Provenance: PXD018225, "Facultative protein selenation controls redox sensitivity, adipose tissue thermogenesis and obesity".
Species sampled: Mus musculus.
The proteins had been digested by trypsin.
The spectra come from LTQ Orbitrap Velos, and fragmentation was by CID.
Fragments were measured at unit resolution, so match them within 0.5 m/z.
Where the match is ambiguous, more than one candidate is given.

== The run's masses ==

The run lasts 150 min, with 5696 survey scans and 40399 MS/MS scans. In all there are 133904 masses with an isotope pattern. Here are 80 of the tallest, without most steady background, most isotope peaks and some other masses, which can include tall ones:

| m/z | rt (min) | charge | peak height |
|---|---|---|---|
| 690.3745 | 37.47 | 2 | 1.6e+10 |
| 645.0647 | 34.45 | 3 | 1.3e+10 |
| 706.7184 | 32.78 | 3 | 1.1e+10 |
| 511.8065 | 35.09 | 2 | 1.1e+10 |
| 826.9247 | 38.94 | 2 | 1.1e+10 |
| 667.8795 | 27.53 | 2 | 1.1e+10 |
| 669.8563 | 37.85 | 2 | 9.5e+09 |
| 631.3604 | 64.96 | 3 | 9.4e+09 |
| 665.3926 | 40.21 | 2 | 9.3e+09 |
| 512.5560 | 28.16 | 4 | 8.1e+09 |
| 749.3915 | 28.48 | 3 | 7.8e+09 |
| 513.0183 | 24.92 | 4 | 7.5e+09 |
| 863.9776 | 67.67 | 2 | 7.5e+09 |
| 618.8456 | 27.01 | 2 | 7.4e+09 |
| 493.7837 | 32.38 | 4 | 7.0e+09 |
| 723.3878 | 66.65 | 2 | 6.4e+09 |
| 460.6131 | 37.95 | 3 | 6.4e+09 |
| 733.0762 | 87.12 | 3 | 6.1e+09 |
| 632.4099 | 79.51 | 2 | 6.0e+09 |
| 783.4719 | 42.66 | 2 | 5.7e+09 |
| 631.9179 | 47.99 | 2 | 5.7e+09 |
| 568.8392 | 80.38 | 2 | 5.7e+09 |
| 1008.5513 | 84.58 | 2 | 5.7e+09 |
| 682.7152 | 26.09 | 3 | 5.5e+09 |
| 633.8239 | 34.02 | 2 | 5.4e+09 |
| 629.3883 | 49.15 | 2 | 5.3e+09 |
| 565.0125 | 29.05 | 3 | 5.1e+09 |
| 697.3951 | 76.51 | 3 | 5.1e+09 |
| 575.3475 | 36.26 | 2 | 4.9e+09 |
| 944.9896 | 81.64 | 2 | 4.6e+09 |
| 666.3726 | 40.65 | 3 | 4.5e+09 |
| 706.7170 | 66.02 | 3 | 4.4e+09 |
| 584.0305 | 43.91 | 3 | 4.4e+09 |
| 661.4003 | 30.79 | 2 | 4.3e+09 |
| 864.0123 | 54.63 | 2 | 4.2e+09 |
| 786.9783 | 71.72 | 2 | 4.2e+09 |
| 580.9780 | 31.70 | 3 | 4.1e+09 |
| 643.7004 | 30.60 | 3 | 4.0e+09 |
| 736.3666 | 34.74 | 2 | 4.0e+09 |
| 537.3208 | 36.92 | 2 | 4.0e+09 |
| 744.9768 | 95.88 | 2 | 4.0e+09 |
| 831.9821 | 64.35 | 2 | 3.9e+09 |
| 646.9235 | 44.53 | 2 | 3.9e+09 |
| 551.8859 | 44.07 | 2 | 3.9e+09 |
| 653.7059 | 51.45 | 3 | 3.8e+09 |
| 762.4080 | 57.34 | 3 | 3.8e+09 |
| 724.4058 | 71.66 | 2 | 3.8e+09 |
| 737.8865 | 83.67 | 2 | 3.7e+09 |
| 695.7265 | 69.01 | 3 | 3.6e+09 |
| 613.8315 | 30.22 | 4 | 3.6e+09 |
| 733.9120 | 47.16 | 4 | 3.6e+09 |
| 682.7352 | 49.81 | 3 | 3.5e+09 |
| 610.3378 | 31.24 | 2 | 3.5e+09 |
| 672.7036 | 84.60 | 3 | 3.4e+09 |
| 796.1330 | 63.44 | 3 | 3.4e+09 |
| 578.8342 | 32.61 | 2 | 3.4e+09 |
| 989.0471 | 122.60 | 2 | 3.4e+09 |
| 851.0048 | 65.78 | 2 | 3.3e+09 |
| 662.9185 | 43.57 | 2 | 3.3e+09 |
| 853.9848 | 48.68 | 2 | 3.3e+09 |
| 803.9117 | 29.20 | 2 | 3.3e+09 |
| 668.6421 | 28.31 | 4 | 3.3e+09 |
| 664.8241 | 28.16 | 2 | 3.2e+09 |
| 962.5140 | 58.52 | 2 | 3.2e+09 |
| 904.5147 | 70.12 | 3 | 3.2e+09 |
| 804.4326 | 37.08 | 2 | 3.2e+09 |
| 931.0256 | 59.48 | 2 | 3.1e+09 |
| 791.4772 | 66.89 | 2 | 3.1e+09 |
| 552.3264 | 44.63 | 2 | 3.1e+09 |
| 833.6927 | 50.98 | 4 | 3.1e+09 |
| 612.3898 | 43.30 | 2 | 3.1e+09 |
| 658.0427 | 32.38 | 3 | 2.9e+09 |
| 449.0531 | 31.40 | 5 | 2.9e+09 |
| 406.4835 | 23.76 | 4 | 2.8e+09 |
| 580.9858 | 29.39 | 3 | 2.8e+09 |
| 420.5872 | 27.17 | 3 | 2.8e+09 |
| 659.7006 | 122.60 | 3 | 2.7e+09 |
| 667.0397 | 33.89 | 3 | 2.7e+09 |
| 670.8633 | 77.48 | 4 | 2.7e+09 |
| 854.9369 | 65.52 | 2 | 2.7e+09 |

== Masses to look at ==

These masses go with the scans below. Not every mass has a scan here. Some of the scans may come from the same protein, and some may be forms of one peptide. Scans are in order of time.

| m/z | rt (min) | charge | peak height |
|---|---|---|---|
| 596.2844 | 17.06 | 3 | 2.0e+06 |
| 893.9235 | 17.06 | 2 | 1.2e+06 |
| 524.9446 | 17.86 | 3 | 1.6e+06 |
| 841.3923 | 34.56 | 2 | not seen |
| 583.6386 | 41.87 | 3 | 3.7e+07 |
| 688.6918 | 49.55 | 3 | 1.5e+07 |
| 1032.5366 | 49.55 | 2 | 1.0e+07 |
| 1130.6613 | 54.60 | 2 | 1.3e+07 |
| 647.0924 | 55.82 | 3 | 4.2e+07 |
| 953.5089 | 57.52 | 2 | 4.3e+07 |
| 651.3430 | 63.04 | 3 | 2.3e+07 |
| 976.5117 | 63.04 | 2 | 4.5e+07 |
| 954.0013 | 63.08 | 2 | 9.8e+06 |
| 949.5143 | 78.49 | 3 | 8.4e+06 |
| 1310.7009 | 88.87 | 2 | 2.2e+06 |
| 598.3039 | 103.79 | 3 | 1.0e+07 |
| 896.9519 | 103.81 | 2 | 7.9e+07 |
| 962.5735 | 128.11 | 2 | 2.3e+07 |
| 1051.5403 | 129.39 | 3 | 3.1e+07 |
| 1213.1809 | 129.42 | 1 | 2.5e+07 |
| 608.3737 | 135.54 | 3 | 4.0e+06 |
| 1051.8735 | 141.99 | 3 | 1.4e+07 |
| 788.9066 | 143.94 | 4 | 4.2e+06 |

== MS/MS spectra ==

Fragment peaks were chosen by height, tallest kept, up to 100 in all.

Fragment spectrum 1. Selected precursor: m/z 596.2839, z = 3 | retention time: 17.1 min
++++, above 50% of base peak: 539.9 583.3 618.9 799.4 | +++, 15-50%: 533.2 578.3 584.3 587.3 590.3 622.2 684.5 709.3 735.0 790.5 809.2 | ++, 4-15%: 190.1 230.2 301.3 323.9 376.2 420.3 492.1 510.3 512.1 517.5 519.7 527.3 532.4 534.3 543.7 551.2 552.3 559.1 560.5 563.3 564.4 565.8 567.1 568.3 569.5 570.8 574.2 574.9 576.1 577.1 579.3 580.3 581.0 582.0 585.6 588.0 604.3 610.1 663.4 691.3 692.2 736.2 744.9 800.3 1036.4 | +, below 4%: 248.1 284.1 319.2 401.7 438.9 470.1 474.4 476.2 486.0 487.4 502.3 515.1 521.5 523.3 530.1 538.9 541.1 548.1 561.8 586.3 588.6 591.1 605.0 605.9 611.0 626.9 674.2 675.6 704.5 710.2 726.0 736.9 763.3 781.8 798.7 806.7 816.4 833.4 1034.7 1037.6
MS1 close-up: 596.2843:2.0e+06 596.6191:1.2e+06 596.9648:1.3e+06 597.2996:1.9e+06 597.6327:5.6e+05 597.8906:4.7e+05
Fragment assignments:
799.4,y12^2
618.9,y9^2
539.9,y7^2
583.3,y8^2
790.5,y12-18^2
709.3,b6
533.2,b4-18
590.3,prec-18^3
684.5,y10^2
735.0,y11^2
622.2,b5
551.2,b4
190.1,b1
534.3,b4-18 13C
710.2,b6 13C
319.2,b2
Putative peptide: [+42.0106]-M[+15.9949]ETMASPGK[+229.1629]DNYR (confident)
From: Importin subunit alpha-7 (Kpna6, O35345)

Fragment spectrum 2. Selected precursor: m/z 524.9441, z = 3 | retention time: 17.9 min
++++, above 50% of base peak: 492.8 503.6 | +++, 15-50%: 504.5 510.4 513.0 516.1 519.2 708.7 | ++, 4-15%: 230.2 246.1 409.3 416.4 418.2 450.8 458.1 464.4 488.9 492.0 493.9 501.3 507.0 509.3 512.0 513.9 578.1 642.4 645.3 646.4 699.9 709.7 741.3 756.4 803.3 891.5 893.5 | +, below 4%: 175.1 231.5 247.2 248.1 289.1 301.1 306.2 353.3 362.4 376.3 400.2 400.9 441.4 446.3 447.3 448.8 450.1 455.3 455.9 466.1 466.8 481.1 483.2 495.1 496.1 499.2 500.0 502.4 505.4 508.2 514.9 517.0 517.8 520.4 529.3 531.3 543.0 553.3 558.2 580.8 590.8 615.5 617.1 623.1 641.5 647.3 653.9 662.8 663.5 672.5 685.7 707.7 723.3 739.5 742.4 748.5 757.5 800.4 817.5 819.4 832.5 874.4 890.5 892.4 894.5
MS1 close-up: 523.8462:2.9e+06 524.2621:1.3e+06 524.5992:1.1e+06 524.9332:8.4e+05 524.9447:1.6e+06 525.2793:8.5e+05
Fragment assignments:
519.2,prec-18^3
699.9,b10^2
642.4,b4
409.3,y6^2
756.4,b5
529.3,b3
175.1,y1
757.5,b5 13C
Putative peptide: [+229.1629]-NNALNPEEMRR (fairly confident)
From: Importin subunit alpha-7 (Kpna6, O35345)

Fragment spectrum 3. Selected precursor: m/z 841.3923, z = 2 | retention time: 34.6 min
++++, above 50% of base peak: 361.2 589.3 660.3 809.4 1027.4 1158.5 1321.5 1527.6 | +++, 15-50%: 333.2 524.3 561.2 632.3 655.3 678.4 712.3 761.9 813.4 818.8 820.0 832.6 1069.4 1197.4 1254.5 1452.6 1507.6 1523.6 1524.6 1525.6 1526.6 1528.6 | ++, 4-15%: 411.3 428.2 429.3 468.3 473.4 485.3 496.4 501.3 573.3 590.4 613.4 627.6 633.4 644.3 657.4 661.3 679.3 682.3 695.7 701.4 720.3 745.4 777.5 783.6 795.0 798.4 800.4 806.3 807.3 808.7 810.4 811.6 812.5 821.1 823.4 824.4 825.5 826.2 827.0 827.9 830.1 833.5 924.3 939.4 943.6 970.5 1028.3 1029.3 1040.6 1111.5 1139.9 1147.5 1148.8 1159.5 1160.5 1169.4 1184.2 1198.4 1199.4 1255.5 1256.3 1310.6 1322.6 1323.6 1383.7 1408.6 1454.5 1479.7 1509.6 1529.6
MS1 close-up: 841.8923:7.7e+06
Fragment assignments:
1321.5,y11
361.2,b1
1027.4,y9
1158.5,y10
1197.4,b7
524.3,b2
1254.5,b8
655.3,b3
832.6,prec-18^2
813.4,a5
1069.4,b6
1507.6,b11
333.2,a1
712.3,b4
823.4,b5-18
1322.6,y11 13C
1255.5,b8 13C
613.4,y6
1408.6,b10
485.3,y5
428.2,y4
970.5,y8
1159.5,y10 13C
1479.7,a11
1169.4,a7
1198.4,b7 13C
1028.3,y9 13C
Putative peptide: [+229.1629]-MYMGEC[+125.0477]QGPGVR (confident)
From: Rab3 GTPase-activating protein catalytic subunit (Rab3gap1, Q80UJ7)

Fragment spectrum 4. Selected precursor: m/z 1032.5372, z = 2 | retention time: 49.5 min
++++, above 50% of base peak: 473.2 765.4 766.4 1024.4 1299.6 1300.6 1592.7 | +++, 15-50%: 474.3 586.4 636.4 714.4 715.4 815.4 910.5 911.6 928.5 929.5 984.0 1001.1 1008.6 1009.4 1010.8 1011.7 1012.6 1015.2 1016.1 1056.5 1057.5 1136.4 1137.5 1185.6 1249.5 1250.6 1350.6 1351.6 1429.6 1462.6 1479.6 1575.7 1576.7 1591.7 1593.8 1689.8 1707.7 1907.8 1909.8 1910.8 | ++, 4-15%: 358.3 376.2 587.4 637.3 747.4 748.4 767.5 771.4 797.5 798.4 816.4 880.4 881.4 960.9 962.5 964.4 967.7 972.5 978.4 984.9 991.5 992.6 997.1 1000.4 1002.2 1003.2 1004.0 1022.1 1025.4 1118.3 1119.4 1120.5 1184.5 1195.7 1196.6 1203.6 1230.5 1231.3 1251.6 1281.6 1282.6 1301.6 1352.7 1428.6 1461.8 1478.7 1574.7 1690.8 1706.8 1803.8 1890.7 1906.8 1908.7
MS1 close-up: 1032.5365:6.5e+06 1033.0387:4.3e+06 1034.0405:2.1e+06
Fragment assignments:
765.4,y6
1024.4,prec-17^2
473.2,b2
1299.6,b9
714.4,b4
1591.7,y13
636.4,y5
928.5,b6
1350.6,y11
474.3,b2 13C
1008.6,y8
586.4,b3
715.4,b4 13C
1689.8,y14-17
1136.4,y9
1575.7,b11
815.4,b5
1056.5,b7
910.5,b6-18
1249.5,y10
1576.7,b11 13C
880.4,y7
637.3,y5 13C
797.5,b5-18
1428.6,b10
358.3,b1
1184.5,b8
1282.6,b9-17
1706.8,y14
881.4,y7 13C
587.4,b3 13C
1574.7,y13-17
748.4,y6-17
1281.6,b9-18
747.4,y6-18
376.2,y3
1690.8,y14-17 13C
1478.7,y12
Putative peptide: [+229.1629]-QDLQTLQQDEFLNSR (confident)
From: Aftiphilin (Aftph, Q80WT5)

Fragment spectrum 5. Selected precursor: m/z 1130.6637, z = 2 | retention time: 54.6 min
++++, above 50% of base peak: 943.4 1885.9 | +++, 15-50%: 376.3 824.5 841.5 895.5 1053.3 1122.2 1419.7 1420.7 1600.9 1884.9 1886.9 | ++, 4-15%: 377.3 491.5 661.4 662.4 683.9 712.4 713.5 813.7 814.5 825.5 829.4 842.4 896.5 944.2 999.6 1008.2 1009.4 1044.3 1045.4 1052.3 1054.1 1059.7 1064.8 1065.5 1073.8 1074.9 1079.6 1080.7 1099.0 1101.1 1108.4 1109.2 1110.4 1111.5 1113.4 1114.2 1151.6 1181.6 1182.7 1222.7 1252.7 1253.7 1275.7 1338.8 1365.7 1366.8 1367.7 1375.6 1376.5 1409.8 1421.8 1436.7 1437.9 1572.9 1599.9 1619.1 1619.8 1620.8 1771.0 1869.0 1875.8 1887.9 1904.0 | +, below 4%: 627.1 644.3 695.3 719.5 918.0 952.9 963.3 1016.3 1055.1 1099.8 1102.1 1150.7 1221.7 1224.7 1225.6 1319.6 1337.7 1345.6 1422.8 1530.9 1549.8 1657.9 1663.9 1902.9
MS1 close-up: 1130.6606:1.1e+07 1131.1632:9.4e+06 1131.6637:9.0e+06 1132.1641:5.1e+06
Fragment assignments:
943.4,b16^2
376.3,y1
1884.9,b16
841.5,b5
1419.7,y12
824.5,y5 or b5-17
895.5,y6
842.4,b5 13C
661.4,y4
1365.7,b11
1366.8,b11 13C
1079.6,y8
896.5,y6 13C
1436.7,b12
712.4,b4
1181.6,b9
377.3,y1 13C
1252.7,b10
1599.9,b13
713.5,b4 13C
644.3,y4-17
1150.7,y9
1221.7,y10
1224.7,a10
Putative peptide: [+229.1629]-RVINEPTAAALAYGLDK[+229.1629] (confident)
From: Stress-70 protein, mitochondrial (Hspa9, P38647)

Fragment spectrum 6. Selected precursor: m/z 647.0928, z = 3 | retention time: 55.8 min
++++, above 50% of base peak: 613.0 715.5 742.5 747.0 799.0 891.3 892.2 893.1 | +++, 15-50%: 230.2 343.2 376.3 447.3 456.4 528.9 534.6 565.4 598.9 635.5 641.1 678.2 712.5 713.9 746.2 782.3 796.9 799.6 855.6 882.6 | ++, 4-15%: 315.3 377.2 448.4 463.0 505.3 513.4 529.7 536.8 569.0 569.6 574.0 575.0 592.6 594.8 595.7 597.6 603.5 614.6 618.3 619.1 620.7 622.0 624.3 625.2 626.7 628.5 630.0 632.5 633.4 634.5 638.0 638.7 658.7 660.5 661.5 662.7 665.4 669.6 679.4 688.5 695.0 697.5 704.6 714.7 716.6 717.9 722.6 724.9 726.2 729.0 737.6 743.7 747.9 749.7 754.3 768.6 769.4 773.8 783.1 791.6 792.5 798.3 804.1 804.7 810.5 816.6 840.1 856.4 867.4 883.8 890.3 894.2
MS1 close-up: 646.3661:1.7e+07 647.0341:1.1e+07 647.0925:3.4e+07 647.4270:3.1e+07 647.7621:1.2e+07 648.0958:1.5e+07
Fragment assignments:
613.0,b8^2
715.5,y4
742.5,y10^2
799.0,y11^2
782.3,b11^2
713.9,y9^2
376.3,y1
456.4,b2
343.2,b1
565.4,y6^2
716.6,y4 13C
513.4,b3
661.5,b9^2
536.8,y5^2
697.5,b5
717.9,b10^2
810.5,b6
315.3,a1
505.3,y2
377.2,y1 13C
Putative peptide: [+229.1629]-LIGPSLGK[+229.1629]PLEK[+229.1629] (confident)
From: Rab3 GTPase-activating protein catalytic subunit (Rab3gap1, Q80UJ7)

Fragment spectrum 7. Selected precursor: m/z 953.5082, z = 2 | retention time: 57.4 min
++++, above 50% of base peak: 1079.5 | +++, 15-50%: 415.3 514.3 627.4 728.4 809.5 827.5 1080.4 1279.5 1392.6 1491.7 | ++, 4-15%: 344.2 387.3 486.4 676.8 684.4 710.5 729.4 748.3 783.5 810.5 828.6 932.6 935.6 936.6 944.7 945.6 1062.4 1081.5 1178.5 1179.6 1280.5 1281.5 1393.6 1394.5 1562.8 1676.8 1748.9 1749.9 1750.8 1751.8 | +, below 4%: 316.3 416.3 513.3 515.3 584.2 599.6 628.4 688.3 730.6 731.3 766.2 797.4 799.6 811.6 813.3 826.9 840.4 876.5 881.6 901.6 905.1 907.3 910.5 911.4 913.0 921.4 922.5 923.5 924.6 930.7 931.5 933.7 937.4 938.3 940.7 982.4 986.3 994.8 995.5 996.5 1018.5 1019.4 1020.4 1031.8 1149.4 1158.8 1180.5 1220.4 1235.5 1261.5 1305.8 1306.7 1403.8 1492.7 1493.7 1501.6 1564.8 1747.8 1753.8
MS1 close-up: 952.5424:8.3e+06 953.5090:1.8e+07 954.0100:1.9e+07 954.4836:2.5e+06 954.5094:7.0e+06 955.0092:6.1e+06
Fragment assignments:
1079.5,y9
1279.5,y11
1392.6,y12
809.5,b6-18
514.3,b3
1080.4,y9 13C
627.4,b4
728.4,b5
827.5,b6
415.3,b2
1491.7,y13
710.5,b5-18
1178.5,y10
944.7,prec-18^2
1280.5,y11 13C
1562.8,y14
344.2,b1
1393.6,y12 13C
1062.4,y9-17
387.3,a2
828.6,b6 13C
729.4,b5 13C
1179.6,y10 13C
748.3,y6
486.4,a3
515.3,b3 13C
982.4,y8
1492.7,y13 13C
799.6,a6
628.4,b4 13C
416.3,b2 13C
584.2,y5-17
1305.8,b10
1306.7,b10 13C
Putative peptide: [+229.1629]-NAVITVPAYFND[-18.0106]SQR (tentative); alternatively [+229.1629]-NAVITVPAYFNDS[-18.0106]QR (doubtful)
The site of the modification is ambiguous.
From: Stress-70 protein, mitochondrial (Hspa9, P38647) (or a close relative), if the peptide is right

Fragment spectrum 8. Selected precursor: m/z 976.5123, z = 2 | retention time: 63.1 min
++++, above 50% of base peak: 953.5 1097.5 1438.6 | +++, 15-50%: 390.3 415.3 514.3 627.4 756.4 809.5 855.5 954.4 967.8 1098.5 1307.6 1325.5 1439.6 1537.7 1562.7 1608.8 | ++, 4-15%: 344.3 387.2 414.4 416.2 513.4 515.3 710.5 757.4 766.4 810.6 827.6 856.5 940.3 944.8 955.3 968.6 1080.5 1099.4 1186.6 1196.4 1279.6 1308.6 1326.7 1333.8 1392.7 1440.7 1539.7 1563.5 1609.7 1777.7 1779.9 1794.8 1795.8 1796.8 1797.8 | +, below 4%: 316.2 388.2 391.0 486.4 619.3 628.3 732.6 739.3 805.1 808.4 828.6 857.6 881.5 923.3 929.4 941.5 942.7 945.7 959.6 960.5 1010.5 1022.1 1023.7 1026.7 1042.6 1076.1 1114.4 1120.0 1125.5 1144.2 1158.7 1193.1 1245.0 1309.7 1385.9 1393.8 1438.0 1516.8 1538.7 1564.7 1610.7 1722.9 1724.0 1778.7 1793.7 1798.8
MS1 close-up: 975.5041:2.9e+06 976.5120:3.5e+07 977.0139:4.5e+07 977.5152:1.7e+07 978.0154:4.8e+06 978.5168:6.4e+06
Fragment assignments:
1097.5,y9
1438.6,y12
514.3,b3
1537.7,y13
1307.6,y11-18
855.5,b6
415.3,b2
967.8,prec-18^2
1562.7,b12
627.4,b4
1098.5,y9 13C
756.4,b5
1325.5,y11
390.3,y3
1439.6,y12 13C
1608.8,y14
344.3,b1
1196.4,y10
1080.5,y9-17
757.4,b5 13C
1563.5,b12 13C
387.2,a2
515.3,b3 13C
1333.8,b10
1609.7,y14 13C
766.4,y6
856.5,b6 13C
1186.6,b9
416.2,b2 13C
929.4,y7
486.4,a3
1538.7,y13 13C
628.3,b4 13C
1023.7,b8
619.3,y5
316.2,a1
1158.7,a9
739.3,b5-17
Putative peptide: [+229.1629]-NAVIT[+27.9949]VPAYFNDSQR (fairly confident)
From: Stress-70 protein, mitochondrial (Hspa9, P38647) (or a close relative)

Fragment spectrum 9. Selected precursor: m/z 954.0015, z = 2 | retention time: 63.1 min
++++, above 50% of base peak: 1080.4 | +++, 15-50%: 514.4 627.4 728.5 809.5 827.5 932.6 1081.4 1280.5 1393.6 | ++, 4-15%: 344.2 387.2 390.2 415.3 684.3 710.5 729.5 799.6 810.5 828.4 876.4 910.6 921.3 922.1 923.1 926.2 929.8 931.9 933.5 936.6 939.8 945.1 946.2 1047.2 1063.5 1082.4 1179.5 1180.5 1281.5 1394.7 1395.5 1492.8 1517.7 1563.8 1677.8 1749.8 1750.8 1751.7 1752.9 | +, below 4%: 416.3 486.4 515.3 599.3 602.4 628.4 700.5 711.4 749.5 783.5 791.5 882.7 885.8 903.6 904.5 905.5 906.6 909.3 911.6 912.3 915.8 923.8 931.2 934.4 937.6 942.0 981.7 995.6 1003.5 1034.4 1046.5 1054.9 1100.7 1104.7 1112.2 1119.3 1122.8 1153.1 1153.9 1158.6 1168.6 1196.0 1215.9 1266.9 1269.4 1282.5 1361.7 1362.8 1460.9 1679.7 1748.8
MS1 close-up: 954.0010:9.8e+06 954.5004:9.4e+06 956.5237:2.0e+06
Relative to scan 8, this peptide measures about 45.02 Da lighter. Recurring here: scan 8's b1, b2, b3, b4 and y3. Shifted by that mass: scan 8's b12 to 1517.7, y11 to 1280.5, y12 to 1393.6, y13 to 1492.8, y14 to 1563.8.
Fragment assignments:
1080.4,y9
809.5,b6-18
1393.6,y12
1280.5,y11
627.4,b4
514.4,b3
1081.4,y9 13C
728.5,b5
827.5,b6
1179.5,y10
415.3,b2
945.1,prec-18^2
1492.8,y13
344.2,b1
710.5,b5-18
1517.7,b12
1281.5,y11 13C
1563.8,y14
390.2,y3
828.4,b6 13C
1394.7,y12 13C
387.2,a2
799.6,a6
729.5,b5 13C
1063.5,y9-17
1180.5,y10 13C
912.3,y7
515.3,b3 13C
628.4,b4 13C
602.4,y5
486.4,a3
700.5,a5
1158.6,b9
416.3,b2 13C
599.3,a4
995.6,b8
Putative peptide: [+229.1629]-NAVITVPAYFN[-17.0265]DSQR (leaning)
From: Stress-70 protein, mitochondrial (Hspa9, P38647) (or a close relative), if the peptide is right

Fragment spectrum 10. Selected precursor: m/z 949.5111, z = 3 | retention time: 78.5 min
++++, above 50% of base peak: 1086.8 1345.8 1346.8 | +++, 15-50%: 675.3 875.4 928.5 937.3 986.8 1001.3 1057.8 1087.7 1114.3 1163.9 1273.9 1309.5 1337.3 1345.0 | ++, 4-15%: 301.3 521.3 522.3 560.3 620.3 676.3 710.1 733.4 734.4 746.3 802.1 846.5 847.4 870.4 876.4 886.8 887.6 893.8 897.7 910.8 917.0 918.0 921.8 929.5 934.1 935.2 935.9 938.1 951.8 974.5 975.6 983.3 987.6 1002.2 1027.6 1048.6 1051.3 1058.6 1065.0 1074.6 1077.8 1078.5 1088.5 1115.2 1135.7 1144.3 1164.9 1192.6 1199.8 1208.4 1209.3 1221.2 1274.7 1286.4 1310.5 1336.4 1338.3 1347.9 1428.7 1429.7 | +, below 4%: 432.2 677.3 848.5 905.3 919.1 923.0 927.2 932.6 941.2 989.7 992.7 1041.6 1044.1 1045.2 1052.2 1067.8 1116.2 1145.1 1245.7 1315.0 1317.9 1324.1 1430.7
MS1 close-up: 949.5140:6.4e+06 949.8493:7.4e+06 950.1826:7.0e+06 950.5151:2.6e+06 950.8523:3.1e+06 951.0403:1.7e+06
Fragment assignments:
1086.8,y19^2
1001.3,b15^2
675.3,b4
1273.9,y22^2
1057.8,b16^2
1114.3,b17^2
986.8,y17^2
1163.9,b18^2
875.4,b6
937.3,y16^2
676.3,b4 13C
1077.8,y19-18^2
1208.4,y21^2
733.4,y7
1144.3,y20^2
521.3,y5
710.1,b9^2
1051.3,y18^2
846.5,y8
876.4,b6 13C
1428.7,y14
974.5,b7
951.8,b14^2
1429.7,y14 13C
620.3,y6
1074.6,y10
802.1,b11^2
734.4,y7 13C
847.4,y8 13C
560.3,b3
301.3,b1
522.3,y5 13C
1286.4,b21^2
746.3,b5
975.6,b7 13C
432.2,b2
Putative peptide: [+229.1629]-AMQDAEVSK[+229.1629]SD[-18.0106]IGEVILVGGMTR (tentative); alternatively [+229.1629]-AMQDAEVSK[+229.1629]S[-18.0106]DIGEVILVGGMTR (doubtful); alternatively [+229.1629]-AMQDAEVS[-18.0106]K[+229.1629]SDIGEVILVGGMTR (doubtful)
The site of the modification is ambiguous.
From: Stress-70 protein, mitochondrial (Hspa9, P38647)

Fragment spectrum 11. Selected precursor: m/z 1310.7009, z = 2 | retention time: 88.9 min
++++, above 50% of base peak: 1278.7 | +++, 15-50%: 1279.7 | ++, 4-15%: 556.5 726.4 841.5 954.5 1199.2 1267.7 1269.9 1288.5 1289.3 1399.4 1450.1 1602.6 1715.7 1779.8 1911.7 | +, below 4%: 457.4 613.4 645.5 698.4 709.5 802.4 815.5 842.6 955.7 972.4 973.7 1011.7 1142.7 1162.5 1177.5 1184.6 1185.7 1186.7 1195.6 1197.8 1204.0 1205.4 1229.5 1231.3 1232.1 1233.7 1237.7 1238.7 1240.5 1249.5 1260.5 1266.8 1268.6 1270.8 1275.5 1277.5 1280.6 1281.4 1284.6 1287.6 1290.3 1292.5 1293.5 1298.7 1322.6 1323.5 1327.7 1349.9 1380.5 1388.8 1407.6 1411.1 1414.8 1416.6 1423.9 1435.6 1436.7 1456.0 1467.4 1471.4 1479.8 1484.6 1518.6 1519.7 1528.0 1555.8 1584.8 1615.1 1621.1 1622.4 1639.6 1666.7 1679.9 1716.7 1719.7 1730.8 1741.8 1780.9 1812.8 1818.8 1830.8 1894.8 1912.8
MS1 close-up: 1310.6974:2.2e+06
Fragment assignments:
841.5,b7
1779.8,y14
954.5,b8
726.4,b6
1894.8,y15
1293.5,y9
1666.7,y13
1741.8,b15
1812.8,b16
1185.7,a11
1407.6,y10
1780.9,y14 13C
613.4,b5
1414.8,b13
1275.5,y9-18
1327.7,b12
842.6,b7 13C
955.7,b8 13C
Putative peptide: [+229.1629]-GAVVGIDLGTTNSC[+125.0477]VAVM[+15.9949]EGK[+229.1629] (fairly confident)
From: Stress-70 protein, mitochondrial (Hspa9, P38647)

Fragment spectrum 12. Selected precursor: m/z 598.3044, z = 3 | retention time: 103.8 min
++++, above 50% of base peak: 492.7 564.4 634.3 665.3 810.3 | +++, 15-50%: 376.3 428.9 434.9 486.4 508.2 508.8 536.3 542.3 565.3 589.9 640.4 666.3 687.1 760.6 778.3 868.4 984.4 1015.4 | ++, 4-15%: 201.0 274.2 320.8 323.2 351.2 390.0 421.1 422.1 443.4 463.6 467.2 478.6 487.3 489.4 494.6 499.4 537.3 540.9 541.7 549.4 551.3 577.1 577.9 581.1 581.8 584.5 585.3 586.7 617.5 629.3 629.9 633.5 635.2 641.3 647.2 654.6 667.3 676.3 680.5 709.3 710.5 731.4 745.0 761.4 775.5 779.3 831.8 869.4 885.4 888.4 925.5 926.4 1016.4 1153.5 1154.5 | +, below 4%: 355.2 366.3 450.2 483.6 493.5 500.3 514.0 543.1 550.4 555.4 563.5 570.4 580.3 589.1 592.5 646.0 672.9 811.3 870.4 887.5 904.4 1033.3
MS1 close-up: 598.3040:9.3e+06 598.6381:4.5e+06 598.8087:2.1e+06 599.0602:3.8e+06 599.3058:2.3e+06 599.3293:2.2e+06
Fragment assignments:
564.4,b8^2
665.3,y5
810.3,b12^2
508.2,b7^2
666.3,y5 13C
868.4,b6
778.3,y6
434.9,b6^2
760.6,b11^2
486.4,b3
536.3,y4
640.4,b5
687.1,b10^2
1015.4,b7
779.3,y6 13C
869.4,b6 13C
463.6,y7^2
925.5,y7
654.6,y10^2
499.4,b7-18^2
421.1,y3
926.4,y7 13C
320.8,b5^2
577.1,y8^2
537.3,y4 13C
641.3,b5 13C
487.3,b3 13C
629.3,b9^2
274.2,y2
1153.5,y8
647.2,y5-18
422.1,y3 13C
1154.5,y8 13C
Putative peptide: [+229.1629]-AANPGC[+125.0477]FLEDFVR (confident)
From: Rab3 GTPase-activating protein catalytic subunit (Rab3gap1, Q80UJ7)

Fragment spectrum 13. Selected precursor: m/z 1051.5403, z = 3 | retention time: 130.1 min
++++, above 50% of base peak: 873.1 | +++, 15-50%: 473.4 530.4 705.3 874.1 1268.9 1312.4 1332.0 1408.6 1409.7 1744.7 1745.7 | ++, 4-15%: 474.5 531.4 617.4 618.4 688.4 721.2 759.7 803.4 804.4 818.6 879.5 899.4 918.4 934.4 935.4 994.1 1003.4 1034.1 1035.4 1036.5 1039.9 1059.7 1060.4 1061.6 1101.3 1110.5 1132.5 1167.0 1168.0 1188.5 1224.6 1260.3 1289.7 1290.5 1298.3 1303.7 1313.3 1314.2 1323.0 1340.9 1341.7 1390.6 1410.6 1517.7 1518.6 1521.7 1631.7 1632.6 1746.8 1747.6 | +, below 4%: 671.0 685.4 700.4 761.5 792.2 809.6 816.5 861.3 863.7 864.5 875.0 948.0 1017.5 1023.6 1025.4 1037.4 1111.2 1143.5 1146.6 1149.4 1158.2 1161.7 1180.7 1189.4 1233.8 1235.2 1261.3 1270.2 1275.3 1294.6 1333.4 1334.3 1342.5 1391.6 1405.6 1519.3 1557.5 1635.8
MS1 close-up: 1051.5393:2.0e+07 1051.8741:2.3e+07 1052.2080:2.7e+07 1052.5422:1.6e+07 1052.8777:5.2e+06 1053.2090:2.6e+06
Fragment assignments:
873.1,b13^2
1745.7,b13 13C
1408.6,y11
1268.9,b20^2
1744.7,b13
1312.4,b21^2
1332.0,b22-18^2
530.4,y3
1409.7,y11 13C
705.3,y11^2
473.4,y2
1340.9,b22^2
1035.4,y8
617.4,y4
1167.0,b18-18^2 or b18-17^2
803.4,y6
934.4,y7
1110.5,b17^2
1060.4,b7
1517.7,b11
1188.5,b8
1518.6,b11 13C
474.5,y2 13C
1390.6,y11-18
1036.5,y8 13C
688.4,y5
618.4,y4 13C
1061.6,b7 13C
935.4,y7 13C
531.4,y3 13C
1631.7,b12
804.4,y6 13C
1521.7,y12
1635.8,y13
700.4,b3
1294.6,y10-17
1189.4,b8 13C
Putative peptide: [+229.1629]-C[+125.0477]ELSSSVQTDINLPYLTMDASGPK[+229.1629] (confident)
From: Stress-70 protein, mitochondrial (Hspa9, P38647)

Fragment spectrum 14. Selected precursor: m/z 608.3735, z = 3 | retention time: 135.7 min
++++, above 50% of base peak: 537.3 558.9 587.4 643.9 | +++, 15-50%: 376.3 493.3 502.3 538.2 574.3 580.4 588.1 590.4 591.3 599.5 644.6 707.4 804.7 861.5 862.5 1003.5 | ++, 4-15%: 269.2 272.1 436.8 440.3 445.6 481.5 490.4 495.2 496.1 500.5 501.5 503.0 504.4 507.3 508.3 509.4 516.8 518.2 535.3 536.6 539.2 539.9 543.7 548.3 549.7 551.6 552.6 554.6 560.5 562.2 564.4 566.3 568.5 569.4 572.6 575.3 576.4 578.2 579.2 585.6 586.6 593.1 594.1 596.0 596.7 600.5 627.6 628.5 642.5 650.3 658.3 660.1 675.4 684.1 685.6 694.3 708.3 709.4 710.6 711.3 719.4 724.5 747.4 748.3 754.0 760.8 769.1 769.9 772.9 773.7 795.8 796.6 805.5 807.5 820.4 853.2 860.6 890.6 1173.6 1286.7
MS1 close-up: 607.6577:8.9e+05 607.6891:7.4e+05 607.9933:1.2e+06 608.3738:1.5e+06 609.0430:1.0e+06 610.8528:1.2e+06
Fragment assignments:
537.3,y5
587.4,b9^2
643.9,b10^2
558.9,b8^2
707.4,y7
493.3,b7-18^2
502.3,b7^2
538.2,y5 13C
1003.5,b7
650.3,y6
1173.6,b9
708.3,y7 13C
269.2,y5^2
1286.7,b10
820.4,y8
272.1,y2
890.6,b6
440.3,y4
Putative peptide: [+229.1629]-LLGQ[+0.9840]FTLIGIPPAPR (fairly confident)
From: Stress-70 protein, mitochondrial (Hspa9, P38647)

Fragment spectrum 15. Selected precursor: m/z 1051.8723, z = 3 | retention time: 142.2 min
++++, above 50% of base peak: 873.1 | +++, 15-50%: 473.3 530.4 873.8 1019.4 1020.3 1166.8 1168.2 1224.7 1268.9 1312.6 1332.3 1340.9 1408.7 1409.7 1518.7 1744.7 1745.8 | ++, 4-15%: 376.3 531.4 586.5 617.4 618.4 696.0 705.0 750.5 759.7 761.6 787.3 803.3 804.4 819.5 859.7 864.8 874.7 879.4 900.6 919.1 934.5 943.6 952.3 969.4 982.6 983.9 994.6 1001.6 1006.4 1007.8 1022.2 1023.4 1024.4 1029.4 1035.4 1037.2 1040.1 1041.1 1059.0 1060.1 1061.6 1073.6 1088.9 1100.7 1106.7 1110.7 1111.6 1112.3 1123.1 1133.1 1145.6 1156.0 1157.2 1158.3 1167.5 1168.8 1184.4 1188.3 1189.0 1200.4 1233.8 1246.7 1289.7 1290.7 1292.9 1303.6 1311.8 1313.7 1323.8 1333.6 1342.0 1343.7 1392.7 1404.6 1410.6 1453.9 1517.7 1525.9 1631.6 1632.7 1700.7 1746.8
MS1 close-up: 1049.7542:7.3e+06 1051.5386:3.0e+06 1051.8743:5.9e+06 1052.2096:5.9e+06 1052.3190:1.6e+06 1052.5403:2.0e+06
Fragment assignments:
873.1,b13^2
1745.8,b13
1408.7,y11
1312.6,b21^2
1268.9,b20^2
1409.7,y11 13C
530.4,y3
1224.7,b19-18^2
473.3,y2
1332.3,b22-18^2
1110.7,b17^2
617.4,y4
1035.4,y8
1311.8,y10
1060.1,b16^2
803.3,y6
1303.6,b21-18^2
1289.7,b9
1517.7,b11
1184.4,y20^2
1746.8,b13 13C
761.6,y12^2
787.3,b4
1233.8,b19^2
705.0,y11^2
1290.7,b9 13C
1404.6,b10
376.3,y1
804.4,y6 13C
618.4,y4 13C
531.4,y3 13C
994.6,b15-18^2
934.5,y7
Putative peptide: [+229.1629]-C[+125.0477]ELSSSVQTDIN[+0.9840]LPYLTMDASGPK[+229.1629] (tentative); alternatively [+229.1629]-C[+125.0477]ELSSSVQTDINLPYLTMDASGPK[+229.1629] at M+1 (doubtful); alternatively [+229.1629]-C[+125.0477]ELSSSVQ[+0.9840]TDINLPYLTMDASGPK[+229.1629] (doubtful)
From: Stress-70 protein, mitochondrial (Hspa9, P38647)

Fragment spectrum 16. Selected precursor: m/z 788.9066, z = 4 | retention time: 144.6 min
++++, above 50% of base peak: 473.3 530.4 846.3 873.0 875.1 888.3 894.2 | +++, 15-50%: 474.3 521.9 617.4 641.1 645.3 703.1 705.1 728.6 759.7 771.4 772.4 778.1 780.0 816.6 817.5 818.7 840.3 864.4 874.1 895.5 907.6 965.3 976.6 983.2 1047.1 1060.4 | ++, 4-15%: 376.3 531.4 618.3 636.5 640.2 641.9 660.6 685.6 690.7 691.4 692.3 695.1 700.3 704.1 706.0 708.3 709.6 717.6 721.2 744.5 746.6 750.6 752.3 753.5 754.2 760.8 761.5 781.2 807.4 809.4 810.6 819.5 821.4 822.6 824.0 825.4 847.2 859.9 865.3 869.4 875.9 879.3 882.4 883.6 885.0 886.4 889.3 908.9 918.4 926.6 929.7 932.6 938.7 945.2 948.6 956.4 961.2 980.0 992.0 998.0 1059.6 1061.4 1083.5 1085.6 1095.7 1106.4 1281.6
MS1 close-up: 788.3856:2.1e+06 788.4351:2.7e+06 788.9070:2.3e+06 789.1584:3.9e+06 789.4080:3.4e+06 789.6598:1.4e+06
The same neutral mass as scan 13, in a different charge state, but 15 min later. The peaks in common include that scan's b3, b7, b13^2, y2, y3, y4 and y11^2.
Fragment assignments:
873.0,b13^2
473.3,y2
875.1,y14^2
530.4,y3
705.1,y11^2
816.6,b12^2
818.7,y13^2
1060.4,b7
983.2,y16^2
617.4,y4
474.3,y2 13C
1047.1,y17^2
376.3,y1
932.6,y15^2
531.4,y3 13C
761.5,y12^2
1059.6,b16^2
1061.4,b7 13C
700.3,b3
Putative peptide: [+229.1629]-C[+125.0477]ELSSSVQTDINLPYLTMDASGPK[+229.1629] (confident)
From: Stress-70 protein, mitochondrial (Hspa9, P38647)

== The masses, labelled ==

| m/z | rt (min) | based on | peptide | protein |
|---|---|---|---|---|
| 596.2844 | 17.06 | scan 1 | [+42.0106]-M[+15.9949]ETMASPGK[+229.1629]DNYR | Kpna6 |
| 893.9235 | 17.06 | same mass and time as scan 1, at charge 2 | [+42.0106]-M[+15.9949]ETMASPGK[+229.1629]DNYR | Kpna6 |
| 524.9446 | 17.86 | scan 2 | [+229.1629]-NNALNPEEMRR | Kpna6 |
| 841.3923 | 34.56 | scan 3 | [+229.1629]-MYMGEC[+125.0477]QGPGVR | Rab3gap1 |
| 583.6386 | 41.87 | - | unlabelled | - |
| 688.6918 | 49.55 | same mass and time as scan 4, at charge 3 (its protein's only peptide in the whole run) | [+229.1629]-QDLQTLQQDEFLNSR | Aftph (rests on one peptide) |
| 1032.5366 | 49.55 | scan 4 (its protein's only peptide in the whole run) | [+229.1629]-QDLQTLQQDEFLNSR | Aftph (rests on one peptide) |
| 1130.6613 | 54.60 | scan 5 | [+229.1629]-RVINEPTAAALAYGLDK[+229.1629] | Hspa9 |
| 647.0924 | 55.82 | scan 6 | [+229.1629]-LIGPSLGK[+229.1629]PLEK[+229.1629] | Rab3gap1 |
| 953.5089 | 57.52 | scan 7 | [+229.1629]-NAVITVPAYFND[-18.0106]SQR (only a guess) | Hspa9 (or a close relative), if the peptide is right |
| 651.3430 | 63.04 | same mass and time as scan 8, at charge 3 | [+229.1629]-NAVIT[+27.9949]VPAYFNDSQR | Hspa9 (or a close relative) |
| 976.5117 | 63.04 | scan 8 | [+229.1629]-NAVIT[+27.9949]VPAYFNDSQR | Hspa9 (or a close relative) |
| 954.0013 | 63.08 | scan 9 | [+229.1629]-NAVITVPAYFN[-17.0265]DSQR (uncertain) | Hspa9 (or a close relative), if the peptide is right |
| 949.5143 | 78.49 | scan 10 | [+229.1629]-AMQDAEVSK[+229.1629]SD[-18.0106]IGEVILVGGMTR (site uncertain) | Hspa9 |
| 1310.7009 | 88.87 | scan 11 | [+229.1629]-GAVVGIDLGTTNSC[+125.0477]VAVM[+15.9949]EGK[+229.1629] | Hspa9 |
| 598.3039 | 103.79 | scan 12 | [+229.1629]-AANPGC[+125.0477]FLEDFVR | Rab3gap1 |
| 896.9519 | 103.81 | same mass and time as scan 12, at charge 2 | [+229.1629]-AANPGC[+125.0477]FLEDFVR | Rab3gap1 |
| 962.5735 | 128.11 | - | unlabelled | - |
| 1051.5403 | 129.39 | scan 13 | [+229.1629]-C[+125.0477]ELSSSVQTDINLPYLTMDASGPK[+229.1629] | Hspa9 |
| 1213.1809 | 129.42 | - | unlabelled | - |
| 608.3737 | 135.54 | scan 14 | [+229.1629]-LLGQ[+0.9840]FTLIGIPPAPR | Hspa9 |
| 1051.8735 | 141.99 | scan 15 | [+229.1629]-C[+125.0477]ELSSSVQTDIN[+0.9840]LPYLTMDASGPK[+229.1629] (modification uncertain) | Hspa9 |
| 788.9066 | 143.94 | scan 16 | [+229.1629]-C[+125.0477]ELSSSVQTDINLPYLTMDASGPK[+229.1629] | Hspa9 |

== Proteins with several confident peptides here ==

- Scans 1 and 2: 2 peptides of Importin subunit alpha-7 (Kpna6, O35345). These scans cover residues 1-13 and 19-29 of its 536 residues.
- Scans 3, 6 and 12: 3 peptides of Rab3 GTPase-activating protein catalytic subunit (Rab3gap1, Q80UJ7). These scans cover residues 39-50, 176-187 and 688-700 of its 981 residues.
- Scans 5, 8, 10, 11, 13, 14, 15 and 16: 6 peptides of Stress-70 protein, mitochondrial (Hspa9, P38647). These scans cover residues 53-73, 188-202, 218-234, 317-340, 369-391 and 499-513 of its 679 residues. 1 of the peptides could also come from a close relative. Scans 7 and 9 may belong here too.